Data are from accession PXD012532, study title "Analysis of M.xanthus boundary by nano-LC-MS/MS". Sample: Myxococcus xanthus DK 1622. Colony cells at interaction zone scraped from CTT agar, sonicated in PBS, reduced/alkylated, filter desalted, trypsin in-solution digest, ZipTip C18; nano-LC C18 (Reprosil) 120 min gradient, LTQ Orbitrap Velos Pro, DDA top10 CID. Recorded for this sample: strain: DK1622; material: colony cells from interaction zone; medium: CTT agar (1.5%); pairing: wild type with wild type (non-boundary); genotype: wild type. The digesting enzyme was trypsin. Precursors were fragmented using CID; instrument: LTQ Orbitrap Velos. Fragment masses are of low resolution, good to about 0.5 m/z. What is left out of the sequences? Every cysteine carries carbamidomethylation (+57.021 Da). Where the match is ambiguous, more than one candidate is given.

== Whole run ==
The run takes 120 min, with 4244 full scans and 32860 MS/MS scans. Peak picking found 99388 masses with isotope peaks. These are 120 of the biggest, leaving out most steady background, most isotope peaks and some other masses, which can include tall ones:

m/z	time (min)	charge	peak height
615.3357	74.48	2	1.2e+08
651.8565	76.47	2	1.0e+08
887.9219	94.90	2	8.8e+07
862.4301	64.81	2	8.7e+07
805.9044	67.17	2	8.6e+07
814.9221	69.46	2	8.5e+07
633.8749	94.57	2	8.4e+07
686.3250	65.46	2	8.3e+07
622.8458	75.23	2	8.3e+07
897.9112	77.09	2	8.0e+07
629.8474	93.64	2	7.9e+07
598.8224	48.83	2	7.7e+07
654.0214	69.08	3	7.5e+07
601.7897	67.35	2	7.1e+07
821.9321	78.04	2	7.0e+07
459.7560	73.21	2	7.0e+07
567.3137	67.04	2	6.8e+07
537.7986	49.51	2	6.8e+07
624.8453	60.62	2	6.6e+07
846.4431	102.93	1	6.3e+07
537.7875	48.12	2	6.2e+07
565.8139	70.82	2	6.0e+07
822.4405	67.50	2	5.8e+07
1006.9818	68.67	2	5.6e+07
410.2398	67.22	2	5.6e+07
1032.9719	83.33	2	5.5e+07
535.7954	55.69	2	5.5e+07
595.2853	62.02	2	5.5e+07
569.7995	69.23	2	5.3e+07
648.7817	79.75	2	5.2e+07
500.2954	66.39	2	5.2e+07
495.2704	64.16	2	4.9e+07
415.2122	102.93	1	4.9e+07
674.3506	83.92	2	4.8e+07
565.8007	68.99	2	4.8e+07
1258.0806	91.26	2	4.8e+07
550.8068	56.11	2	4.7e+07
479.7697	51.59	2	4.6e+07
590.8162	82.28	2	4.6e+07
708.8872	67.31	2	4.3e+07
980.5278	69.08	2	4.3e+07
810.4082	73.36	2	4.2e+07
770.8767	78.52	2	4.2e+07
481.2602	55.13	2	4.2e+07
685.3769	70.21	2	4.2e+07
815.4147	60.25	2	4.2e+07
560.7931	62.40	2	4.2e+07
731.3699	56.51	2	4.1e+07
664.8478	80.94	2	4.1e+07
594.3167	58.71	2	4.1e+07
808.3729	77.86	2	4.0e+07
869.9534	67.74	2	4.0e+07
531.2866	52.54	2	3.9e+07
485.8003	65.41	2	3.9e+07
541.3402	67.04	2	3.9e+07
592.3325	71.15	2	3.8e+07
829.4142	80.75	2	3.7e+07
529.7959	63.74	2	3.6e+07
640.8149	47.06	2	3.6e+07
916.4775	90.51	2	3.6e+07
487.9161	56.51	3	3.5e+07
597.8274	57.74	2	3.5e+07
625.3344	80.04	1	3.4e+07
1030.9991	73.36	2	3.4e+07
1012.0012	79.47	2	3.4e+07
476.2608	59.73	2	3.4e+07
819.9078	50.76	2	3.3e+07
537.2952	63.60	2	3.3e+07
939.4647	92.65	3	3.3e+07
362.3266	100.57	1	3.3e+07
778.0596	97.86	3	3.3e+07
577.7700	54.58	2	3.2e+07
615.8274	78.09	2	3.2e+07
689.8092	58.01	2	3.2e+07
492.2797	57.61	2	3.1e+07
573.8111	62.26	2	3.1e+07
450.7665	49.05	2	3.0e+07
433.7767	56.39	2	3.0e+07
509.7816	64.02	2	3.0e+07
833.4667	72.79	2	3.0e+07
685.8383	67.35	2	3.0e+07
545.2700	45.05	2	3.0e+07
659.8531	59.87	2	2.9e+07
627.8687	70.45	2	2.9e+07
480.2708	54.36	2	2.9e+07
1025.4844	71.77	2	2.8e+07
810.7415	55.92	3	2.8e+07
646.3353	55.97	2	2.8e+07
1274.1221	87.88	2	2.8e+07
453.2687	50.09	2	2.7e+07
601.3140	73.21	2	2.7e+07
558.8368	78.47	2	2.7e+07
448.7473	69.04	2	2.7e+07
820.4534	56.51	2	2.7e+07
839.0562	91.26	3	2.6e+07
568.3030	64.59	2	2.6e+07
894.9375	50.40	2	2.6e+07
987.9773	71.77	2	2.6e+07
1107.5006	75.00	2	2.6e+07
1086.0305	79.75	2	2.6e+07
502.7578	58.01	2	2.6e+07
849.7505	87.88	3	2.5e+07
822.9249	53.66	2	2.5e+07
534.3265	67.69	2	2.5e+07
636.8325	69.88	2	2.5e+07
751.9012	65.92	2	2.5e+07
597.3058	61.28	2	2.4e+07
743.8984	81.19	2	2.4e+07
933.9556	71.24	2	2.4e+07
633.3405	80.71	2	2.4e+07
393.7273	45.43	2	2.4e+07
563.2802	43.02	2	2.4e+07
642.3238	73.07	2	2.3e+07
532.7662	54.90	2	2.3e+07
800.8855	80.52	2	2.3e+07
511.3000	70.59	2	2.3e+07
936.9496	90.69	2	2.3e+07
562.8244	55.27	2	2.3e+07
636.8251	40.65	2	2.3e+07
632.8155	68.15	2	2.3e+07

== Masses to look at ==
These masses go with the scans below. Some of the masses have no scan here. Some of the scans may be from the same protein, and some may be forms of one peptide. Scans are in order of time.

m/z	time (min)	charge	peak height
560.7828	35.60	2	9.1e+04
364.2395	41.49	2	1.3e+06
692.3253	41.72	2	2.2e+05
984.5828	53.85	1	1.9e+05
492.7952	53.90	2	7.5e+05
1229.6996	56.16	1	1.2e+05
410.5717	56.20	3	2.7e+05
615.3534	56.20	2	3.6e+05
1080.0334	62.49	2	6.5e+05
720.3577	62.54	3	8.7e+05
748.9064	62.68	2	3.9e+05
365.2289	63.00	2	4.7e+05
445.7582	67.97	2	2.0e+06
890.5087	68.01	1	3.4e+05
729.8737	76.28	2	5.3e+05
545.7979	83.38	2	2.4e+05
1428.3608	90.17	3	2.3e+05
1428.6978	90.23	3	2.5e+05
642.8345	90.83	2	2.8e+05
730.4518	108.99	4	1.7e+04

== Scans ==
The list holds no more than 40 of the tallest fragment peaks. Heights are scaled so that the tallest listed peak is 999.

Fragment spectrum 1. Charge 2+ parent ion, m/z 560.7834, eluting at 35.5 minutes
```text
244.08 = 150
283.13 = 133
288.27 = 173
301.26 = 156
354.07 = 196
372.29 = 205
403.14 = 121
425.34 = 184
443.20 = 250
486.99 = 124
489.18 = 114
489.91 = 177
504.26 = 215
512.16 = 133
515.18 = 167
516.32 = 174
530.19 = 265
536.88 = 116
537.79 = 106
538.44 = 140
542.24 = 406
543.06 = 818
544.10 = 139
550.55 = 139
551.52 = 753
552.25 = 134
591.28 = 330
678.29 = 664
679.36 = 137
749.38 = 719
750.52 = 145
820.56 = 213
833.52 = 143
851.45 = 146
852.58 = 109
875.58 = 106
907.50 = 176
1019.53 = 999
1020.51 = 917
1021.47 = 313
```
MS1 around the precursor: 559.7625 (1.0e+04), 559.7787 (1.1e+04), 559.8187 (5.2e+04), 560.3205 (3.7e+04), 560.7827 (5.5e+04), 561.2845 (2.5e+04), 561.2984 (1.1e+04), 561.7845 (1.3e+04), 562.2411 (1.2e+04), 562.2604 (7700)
Putative peptide: AAASAASSTDLR
Est. probability: 0.99
Alternative assignments: none
Matched peaks: {"283.13": "b4-H2O", "288.27": "y2", "301.26": "b4", "354.07": "b5-H2O", "372.29": "b5", "403.14": "y3", "425.34": "b6-H2O", "443.20": "b6", "489.91": "y10^2+", "504.26": "y4", "512.16": "b7-H2O", "530.19": "b7", "551.52": "precursor-H2O^2+", "591.28": "y5", "678.29": "y6", "679.36": "y6 isotope", "749.38": "y7", "750.52": "y7 isotope", "820.56": "y8", "833.52": "b10", "907.50": "y9"}

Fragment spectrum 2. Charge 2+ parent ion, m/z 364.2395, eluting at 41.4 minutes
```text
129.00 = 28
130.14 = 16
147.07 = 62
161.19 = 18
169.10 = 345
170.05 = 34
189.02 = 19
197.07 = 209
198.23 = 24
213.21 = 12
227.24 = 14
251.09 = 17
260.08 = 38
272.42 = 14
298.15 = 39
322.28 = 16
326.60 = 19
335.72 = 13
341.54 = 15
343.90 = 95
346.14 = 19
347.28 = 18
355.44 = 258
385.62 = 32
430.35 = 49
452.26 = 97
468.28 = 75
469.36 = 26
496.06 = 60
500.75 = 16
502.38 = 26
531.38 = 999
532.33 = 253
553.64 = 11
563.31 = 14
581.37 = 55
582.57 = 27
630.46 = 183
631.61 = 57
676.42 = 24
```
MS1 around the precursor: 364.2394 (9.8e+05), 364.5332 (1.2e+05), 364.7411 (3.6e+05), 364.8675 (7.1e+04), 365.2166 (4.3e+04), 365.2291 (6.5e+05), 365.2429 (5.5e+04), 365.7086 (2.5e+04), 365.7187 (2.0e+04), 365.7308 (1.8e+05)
Putative peptide: PVTAVIK
Est. probability: 0.70
Alternative assignments: none
Matched peaks: {"129.00": "y1-H2O", "147.07": "y1", "169.10": "a2", "197.07": "b2", "260.08": "y2", "298.15": "b3", "355.44": "precursor-H2O^2+", "430.35": "y4", "468.28": "b5", "469.36": "b5 isotope", "531.38": "y5", "532.33": "y5 isotope", "581.37": "b6", "630.46": "y6", "631.61": "y6 isotope"}

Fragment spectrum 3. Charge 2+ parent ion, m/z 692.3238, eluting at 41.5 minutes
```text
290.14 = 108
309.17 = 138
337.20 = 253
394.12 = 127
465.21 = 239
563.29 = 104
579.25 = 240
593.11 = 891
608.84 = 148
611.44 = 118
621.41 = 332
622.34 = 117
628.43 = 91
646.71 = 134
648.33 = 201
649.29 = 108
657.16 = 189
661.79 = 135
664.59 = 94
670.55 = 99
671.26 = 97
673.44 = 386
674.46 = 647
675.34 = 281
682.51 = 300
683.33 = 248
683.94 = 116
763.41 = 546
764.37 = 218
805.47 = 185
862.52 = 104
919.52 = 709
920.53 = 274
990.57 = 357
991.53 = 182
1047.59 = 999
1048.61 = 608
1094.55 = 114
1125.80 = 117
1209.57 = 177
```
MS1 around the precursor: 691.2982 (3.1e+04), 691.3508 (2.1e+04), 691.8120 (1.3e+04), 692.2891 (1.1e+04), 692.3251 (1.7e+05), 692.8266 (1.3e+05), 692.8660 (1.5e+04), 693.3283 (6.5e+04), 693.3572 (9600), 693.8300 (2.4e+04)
Putative peptide: AGAHGAGVALCEDR
Est. probability: 0.99
Alternative assignments: none
Matched peaks: {"290.14": "y2", "309.17": "a4", "337.20": "b4", "394.12": "b5", "465.21": "b6", "579.25": "y4", "593.11": "y11^2+", "621.41": "b8", "622.34": "b8 isotope", "628.43": "y12^2+", "763.41": "y6", "764.37": "y6 isotope", "805.47": "b10", "862.52": "y7", "919.52": "y8", "920.53": "y8 isotope", "990.57": "y9", "991.53": "y9 isotope", "1047.59": "y10", "1048.61": "y10 isotope", "1094.55": "b12", "1209.57": "b13"}

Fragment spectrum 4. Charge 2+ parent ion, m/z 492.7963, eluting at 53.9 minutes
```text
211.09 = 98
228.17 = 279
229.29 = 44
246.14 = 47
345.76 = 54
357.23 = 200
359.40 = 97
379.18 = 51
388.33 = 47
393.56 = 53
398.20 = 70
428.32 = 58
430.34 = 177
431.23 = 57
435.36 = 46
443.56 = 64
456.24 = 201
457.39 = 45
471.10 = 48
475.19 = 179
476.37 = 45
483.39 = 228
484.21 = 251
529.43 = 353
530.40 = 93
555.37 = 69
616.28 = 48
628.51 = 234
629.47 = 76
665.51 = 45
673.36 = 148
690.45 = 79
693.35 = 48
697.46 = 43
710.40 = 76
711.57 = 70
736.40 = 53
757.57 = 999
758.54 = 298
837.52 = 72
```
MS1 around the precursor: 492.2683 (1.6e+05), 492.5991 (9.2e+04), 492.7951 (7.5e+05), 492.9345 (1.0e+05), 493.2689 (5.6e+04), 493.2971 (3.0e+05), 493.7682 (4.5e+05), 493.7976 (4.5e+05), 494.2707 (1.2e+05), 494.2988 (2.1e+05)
Putative peptide: VQEVVAALR
Est. probability: 0.99
Alternative assignments: none
Matched peaks: {"211.09": "b2-NH3", "228.17": "b2", "357.23": "b3", "359.40": "y3", "428.32": "a4", "430.34": "y4", "431.23": "y4 isotope", "456.24": "b4", "457.39": "b4 isotope", "529.43": "y5", "530.40": "y5 isotope", "555.37": "b5", "628.51": "y6", "629.47": "y6 isotope", "697.46": "b7", "757.57": "y7", "758.54": "y7 isotope"}

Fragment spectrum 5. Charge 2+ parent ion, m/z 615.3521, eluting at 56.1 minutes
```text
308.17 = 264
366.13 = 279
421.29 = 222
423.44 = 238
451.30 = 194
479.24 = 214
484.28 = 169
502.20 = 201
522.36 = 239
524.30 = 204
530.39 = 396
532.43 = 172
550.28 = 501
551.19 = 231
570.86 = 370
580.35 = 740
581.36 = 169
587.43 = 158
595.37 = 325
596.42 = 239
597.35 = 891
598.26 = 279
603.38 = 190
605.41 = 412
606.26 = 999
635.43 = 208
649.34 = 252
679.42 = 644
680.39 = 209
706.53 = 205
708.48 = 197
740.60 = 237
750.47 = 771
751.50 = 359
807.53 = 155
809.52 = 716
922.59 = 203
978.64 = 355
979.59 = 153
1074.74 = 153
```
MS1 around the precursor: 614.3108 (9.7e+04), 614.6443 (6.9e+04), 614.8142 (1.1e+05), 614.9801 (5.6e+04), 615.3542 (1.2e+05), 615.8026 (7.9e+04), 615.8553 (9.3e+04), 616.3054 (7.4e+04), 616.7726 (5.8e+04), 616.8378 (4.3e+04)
Putative peptide: LGHITLATPVAH
Est. probability: 0.99
Alternative assignments: none
Matched peaks: {"308.17": "b3", "421.29": "b4", "522.36": "b5", "524.30": "y5", "530.39": "y10^2+", "595.37": "y6", "606.26": "precursor-H2O^2+", "635.43": "b6", "706.53": "b7", "708.48": "y7", "807.53": "b8", "809.52": "y8", "922.59": "y9", "1074.74": "b11"}

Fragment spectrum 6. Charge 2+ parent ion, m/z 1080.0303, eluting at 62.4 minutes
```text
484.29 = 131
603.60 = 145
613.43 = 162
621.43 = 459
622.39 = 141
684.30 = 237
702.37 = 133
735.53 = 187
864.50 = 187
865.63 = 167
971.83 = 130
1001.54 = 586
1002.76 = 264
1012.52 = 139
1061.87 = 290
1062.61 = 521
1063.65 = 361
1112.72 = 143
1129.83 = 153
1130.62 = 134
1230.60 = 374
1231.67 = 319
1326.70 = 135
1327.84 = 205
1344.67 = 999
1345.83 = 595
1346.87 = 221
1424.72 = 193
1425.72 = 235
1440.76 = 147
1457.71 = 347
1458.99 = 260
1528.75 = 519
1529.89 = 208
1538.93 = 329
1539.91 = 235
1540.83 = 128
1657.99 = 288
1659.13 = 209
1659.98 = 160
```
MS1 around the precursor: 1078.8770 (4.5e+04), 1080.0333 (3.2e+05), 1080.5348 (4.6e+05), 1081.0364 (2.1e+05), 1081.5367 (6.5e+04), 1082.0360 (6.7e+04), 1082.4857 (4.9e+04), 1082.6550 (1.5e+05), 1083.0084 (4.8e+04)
Putative peptide: ESSVVEAINTQHENPTYLK
Est. probability: 0.99
Alternative assignments: none
Matched peaks: {"484.29": "b5-H2O", "613.43": "b6-H2O", "621.43": "y5", "622.39": "y5 isotope", "684.30": "b7-H2O", "702.37": "b7", "735.53": "y6", "864.50": "y7", "1001.54": "y8", "1012.52": "b10-H2O", "1112.72": "y9-NH3", "1129.83": "y9", "1230.60": "y10", "1231.67": "y10 isotope", "1326.70": "y11-H2O", "1344.67": "y11", "1345.83": "y11 isotope", "1424.72": "b13", "1440.76": "y12-NH3", "1457.71": "y12", "1528.75": "y13", "1529.89": "y13 isotope", "1538.93": "b14", "1539.91": "b14 isotope", "1657.99": "y14", "1659.13": "y14 isotope"}

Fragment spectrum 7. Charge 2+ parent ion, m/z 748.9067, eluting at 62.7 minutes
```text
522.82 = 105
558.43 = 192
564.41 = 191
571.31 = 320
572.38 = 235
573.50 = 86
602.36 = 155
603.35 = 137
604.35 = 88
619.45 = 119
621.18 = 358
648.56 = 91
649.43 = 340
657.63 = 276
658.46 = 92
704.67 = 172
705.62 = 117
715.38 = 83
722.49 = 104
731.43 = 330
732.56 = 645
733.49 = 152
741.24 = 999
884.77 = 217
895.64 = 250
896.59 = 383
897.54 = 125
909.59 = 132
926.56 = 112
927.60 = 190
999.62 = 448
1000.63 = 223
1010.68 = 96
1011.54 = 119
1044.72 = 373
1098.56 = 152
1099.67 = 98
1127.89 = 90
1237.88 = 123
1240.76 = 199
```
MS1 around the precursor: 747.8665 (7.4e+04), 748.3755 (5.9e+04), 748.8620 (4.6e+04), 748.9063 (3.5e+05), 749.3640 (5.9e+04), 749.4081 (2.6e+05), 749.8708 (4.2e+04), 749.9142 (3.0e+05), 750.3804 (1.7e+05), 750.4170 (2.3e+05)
Putative peptide: TVAGASDPNLPVSIR
Est. probability: 0.65
Alternative assignments: none
Matched peaks: {"571.31": "y5", "602.36": "b7", "895.64": "y8", "909.59": "b10-NH3", "926.56": "b10", "1010.68": "y9"}

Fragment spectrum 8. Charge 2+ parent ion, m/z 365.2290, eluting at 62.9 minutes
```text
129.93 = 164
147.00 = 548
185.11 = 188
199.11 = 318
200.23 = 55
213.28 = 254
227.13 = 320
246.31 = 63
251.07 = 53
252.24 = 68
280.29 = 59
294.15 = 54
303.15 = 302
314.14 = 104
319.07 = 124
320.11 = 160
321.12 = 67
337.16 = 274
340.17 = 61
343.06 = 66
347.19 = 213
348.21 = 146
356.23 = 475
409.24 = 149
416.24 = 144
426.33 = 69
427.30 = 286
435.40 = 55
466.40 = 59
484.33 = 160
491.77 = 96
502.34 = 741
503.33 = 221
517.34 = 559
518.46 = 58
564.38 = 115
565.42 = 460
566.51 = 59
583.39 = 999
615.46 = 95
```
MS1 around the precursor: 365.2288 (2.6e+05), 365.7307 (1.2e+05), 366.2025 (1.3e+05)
Putative peptide: not identified

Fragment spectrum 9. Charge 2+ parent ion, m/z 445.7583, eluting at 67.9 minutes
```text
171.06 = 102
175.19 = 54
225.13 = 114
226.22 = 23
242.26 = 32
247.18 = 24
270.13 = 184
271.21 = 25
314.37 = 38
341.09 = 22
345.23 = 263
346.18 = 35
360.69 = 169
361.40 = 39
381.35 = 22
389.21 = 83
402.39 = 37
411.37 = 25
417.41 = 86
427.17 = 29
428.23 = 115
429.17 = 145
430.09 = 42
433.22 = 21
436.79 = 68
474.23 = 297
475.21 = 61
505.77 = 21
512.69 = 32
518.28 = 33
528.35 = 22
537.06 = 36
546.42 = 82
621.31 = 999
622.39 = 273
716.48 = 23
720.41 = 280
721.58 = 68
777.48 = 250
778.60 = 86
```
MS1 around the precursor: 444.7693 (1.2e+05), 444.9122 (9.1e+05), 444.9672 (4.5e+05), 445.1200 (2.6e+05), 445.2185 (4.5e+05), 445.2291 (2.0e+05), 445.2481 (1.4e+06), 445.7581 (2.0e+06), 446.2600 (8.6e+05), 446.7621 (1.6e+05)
Putative peptide: LGVFDALR
Est. probability: 0.99
Alternative assignments: none
Matched peaks: {"171.06": "b2", "175.19": "y1", "242.26": "a3", "270.13": "b3", "360.69": "y6^2+", "389.21": "y7^2+ or a4", "436.79": "precursor-H2O^2+", "474.23": "y4", "475.21": "y4 isotope", "621.31": "y5", "622.39": "y5 isotope", "716.48": "b7", "720.41": "y6", "721.58": "y6 isotope", "777.48": "y7", "778.60": "y7 isotope"}

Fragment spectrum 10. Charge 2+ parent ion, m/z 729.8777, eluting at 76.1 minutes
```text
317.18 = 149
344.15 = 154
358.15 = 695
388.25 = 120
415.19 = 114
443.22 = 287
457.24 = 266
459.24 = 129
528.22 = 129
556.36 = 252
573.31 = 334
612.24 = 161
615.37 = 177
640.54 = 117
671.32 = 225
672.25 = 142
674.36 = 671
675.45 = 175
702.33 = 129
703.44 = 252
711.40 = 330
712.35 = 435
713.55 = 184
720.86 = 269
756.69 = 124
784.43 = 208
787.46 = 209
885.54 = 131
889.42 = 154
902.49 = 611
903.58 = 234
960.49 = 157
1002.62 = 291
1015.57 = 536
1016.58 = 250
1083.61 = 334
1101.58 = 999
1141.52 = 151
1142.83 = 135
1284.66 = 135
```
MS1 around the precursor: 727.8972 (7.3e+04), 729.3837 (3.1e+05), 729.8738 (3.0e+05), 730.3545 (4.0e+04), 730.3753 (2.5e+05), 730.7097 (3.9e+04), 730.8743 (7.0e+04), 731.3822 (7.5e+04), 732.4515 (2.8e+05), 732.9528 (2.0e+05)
Putative peptide: IDDVLDLTNAAAAR with an M+1 precursor
Est. probability: 0.90
Alternative assignments: none
Matched peaks: {"317.18": "y3", "344.15": "b3", "388.25": "y4", "415.19": "a4", "443.22": "b4", "459.24": "y5", "528.22": "a5", "556.36": "b5", "573.31": "y6", "615.37": "y12^2+", "671.32": "b6", "674.36": "y7", "675.45": "y7 isotope", "784.43": "b7", "787.46": "y8", "885.54": "b8", "902.49": "y9", "903.58": "y9 isotope", "1015.57": "y10", "1016.58": "y10 isotope", "1141.52": "b11"}

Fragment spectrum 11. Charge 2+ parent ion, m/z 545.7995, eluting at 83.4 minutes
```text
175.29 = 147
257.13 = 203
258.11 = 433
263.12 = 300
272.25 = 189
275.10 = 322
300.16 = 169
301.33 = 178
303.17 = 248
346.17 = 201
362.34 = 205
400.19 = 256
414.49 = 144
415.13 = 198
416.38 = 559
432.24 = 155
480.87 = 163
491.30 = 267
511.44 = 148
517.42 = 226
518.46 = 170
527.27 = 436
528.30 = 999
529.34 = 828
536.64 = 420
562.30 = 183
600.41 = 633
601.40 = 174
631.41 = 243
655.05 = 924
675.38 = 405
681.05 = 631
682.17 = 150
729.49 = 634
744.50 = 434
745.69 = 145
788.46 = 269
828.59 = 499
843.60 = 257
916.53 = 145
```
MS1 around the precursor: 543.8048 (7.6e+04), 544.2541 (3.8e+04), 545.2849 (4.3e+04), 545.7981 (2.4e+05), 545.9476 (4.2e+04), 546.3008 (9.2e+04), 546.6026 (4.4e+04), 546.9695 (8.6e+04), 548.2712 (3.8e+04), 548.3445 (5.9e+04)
Putative peptide: FDVEALIQR
Est. probability: 0.99
Alternative assignments: none
Matched peaks: {"175.29": "y1", "263.12": "b2", "303.17": "y2", "362.34": "b3", "416.38": "y3", "491.30": "b4", "529.34": "y4", "536.64": "precursor-H2O^2+", "562.30": "b5", "600.41": "y5", "601.40": "y5 isotope", "675.38": "b6", "729.49": "y6", "788.46": "b7", "828.59": "y7", "916.53": "b8"}

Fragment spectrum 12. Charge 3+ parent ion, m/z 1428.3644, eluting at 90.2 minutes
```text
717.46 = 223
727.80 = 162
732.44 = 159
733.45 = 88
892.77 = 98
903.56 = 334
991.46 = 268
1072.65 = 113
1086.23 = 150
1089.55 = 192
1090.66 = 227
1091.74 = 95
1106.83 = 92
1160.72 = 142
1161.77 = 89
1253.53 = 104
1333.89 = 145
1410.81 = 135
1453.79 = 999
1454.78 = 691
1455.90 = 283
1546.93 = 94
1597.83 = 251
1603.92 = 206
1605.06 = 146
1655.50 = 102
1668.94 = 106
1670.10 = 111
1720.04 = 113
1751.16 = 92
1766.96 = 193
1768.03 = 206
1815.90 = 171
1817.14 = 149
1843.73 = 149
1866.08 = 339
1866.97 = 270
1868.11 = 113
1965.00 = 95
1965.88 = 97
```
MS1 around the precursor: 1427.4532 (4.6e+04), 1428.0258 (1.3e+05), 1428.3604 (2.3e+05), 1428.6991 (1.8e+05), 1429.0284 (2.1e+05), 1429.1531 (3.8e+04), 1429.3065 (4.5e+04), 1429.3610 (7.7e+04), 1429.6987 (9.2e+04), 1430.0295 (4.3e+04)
Putative peptide: ALAETLFNDNPTQMDHTNVPSAVFSQPPVASVGLTEQEAR with an M+1 precursor
Est. probability: 0.15
Alternative assignments: ALAETLFNDN[Deamidated]PTQMDHTNVPSAVFSQPPVASVGLTEQEAR [0.10]; ALAETLFN[Deamidated]DNPTQMDHTNVPSAVFSQPPVASVGLTEQEAR [0.05]; ALAETLFNDNPTQMDHTN[Deamidated]VPSAVFSQPPVASVGLTEQEAR [0.05]
Matched peaks (first sequence): {"903.56": "y8", "1072.65": "y10-NH3 or b10-NH3", "1089.55": "y10 or b10", "1160.72": "y11", "1161.77": "y11 isotope", "1453.79": "y14", "1454.78": "y14 isotope", "1668.94": "y16", "1670.10": "y16 isotope", "1815.90": "y17"}

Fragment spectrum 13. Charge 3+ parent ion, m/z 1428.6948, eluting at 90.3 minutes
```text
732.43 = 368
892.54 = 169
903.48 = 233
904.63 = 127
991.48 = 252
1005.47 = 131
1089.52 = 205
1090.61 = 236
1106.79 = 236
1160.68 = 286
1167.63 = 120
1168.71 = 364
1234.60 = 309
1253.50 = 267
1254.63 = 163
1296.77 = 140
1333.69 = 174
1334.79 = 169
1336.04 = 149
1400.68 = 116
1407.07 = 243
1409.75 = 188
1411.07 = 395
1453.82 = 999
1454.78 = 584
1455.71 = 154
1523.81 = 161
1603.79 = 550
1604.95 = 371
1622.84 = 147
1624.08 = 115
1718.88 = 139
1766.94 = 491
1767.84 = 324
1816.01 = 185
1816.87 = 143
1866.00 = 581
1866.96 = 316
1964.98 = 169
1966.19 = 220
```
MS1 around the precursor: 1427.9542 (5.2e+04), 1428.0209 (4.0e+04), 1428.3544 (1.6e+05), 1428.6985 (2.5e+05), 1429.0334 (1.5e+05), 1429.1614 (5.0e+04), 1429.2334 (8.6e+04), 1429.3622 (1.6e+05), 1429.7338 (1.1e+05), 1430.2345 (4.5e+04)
Putative peptide: ALAETLFNDN[Deamidated]PTQMDHTNVPSAVFSQPPVASVGLTEQEAR with an M+1 precursor
Est. probability: 0.20
Alternative assignments: ALAETLFN[Deamidated]DNPTQMDHTNVPSAVFSQPPVASVGLTEQEAR with an M+1 precursor [0.20]; ALAETLFNDNPTQMDHTN[Deamidated]VPSAVFSQPPVASVGLTEQEAR with an M+1 precursor [0.10]; ALAETLFNDNPTQMDHTNVPSAVFSQPPVASVGLTEQEAR with an M+2 precursor [0.05]
The 1 Da shift has two readings: isotope or deamidation.
Matched peaks (first sequence): {"903.48": "y8", "904.63": "y8 isotope", "1089.52": "y10", "1090.61": "b10", "1160.68": "y11", "1234.60": "b23^2+", "1453.82": "y14", "1454.78": "y14 isotope", "1766.94": "b34-H2O^2+", "1816.01": "y17", "1816.87": "y17 isotope"}

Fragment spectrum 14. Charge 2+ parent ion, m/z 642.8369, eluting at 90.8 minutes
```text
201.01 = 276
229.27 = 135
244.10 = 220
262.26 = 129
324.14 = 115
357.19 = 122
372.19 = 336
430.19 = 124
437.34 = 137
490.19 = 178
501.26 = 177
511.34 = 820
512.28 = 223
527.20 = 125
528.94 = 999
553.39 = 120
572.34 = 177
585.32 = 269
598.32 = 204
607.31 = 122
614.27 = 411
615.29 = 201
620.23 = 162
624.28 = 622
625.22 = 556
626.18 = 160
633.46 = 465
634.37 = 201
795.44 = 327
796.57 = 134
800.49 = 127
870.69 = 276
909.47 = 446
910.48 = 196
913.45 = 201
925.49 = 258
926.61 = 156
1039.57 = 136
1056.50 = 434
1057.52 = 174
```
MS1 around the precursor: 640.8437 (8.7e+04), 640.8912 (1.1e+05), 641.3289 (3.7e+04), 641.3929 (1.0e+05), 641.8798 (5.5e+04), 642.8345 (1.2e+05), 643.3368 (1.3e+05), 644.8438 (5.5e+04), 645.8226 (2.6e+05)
Putative peptide: DIFNFFEKPK
Est. probability: 0.99
Alternative assignments: none
Matched peaks: {"201.01": "a2", "244.10": "y2", "372.19": "y3", "490.19": "b4", "501.26": "y4", "528.94": "y8^2+", "585.32": "y9^2+", "620.23": "b5-NH3", "633.46": "precursor-H2O^2+", "795.44": "y6", "796.57": "y6 isotope", "909.47": "y7", "910.48": "y7 isotope", "913.45": "b7", "1056.50": "y8", "1057.52": "y8 isotope"}

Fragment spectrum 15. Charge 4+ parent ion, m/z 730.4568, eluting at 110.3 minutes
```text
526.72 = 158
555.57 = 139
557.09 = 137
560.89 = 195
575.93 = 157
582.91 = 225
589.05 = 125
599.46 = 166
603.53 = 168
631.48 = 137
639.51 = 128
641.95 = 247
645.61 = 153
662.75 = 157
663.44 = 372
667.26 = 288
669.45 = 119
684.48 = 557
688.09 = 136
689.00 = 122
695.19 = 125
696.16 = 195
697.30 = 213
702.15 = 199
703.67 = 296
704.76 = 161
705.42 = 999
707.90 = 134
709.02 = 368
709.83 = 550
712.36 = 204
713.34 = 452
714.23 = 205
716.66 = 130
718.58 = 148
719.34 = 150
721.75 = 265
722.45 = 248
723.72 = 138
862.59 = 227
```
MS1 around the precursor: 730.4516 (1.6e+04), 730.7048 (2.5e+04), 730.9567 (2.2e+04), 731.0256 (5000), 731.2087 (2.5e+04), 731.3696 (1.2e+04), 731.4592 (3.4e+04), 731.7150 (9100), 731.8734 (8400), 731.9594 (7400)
Putative peptide: unknown

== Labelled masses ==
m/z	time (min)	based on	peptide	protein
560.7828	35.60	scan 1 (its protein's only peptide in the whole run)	AAASAASSTDLR	Conserved domain protein (Q1DBJ1) (rests on one peptide)
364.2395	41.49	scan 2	PVTAVIK (uncertain)	-
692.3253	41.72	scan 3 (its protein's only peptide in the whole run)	AGAHGAGVALCEDR	gor (rests on one peptide)
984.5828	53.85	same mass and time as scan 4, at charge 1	VQEVVAALR	Phosphate transport regulator (Q1DA21)
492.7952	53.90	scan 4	VQEVVAALR	Phosphate transport regulator (Q1DA21)
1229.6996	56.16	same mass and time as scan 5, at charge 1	LGHITLATPVAH	rpoC
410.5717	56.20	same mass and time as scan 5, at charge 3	LGHITLATPVAH	rpoC
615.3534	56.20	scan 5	LGHITLATPVAH	rpoC
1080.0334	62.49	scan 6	ESSVVEAINTQHENPTYLK	gpsA
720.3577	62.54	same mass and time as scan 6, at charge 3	ESSVVEAINTQHENPTYLK	gpsA
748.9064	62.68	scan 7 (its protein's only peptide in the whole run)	TVAGASDPNLPVSIR (uncertain)	pilH, if the peptide is right (rests on one peptide)
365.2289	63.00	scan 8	unassigned	-
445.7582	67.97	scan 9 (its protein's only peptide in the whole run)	LGVFDALR	SDR family NAD(P)-dependent oxidoreductase (A0A7Y4MRX5) (rests on one peptide)
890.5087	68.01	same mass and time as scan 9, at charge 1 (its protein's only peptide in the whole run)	LGVFDALR	SDR family NAD(P)-dependent oxidoreductase (A0A7Y4MRX5) (rests on one peptide)
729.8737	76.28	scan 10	IDDVLDLTNAAAAR with an M+1 precursor	Phosphate transport regulator (Q1DA21)
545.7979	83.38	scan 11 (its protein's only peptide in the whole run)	FDVEALIQR	agmT (rests on one peptide)
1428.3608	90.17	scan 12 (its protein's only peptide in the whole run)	ALAETLFNDNPTQMDHTNVPSAVFSQPPVASVGLTEQEAR with an M+1 precursor (only a guess)	gor, if the peptide is right (rests on one peptide)
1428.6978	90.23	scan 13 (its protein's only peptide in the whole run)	ALAETLFNDN[Deamidated]PTQMDHTNVPSAVFSQPPVASVGLTEQEAR with an M+1 precursor (only a guess)	gor, if the peptide is right (rests on one peptide)
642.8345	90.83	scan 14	DIFNFFEKPK	rpoC
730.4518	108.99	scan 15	unassigned	-

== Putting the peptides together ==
- Scans 4 and 10: 2 peptides of Phosphate transport regulator (MXAN_2281, Q1DA21). These scans cover residues 85-98 and 125-133 of its 208 residues.
- Scans 5 and 14: 2 peptides of DNA-directed RNA polymerase subunit beta' (rpoC, Q1D7U2). These scans cover residues 3-12 and 102-113 of its 1403 residues.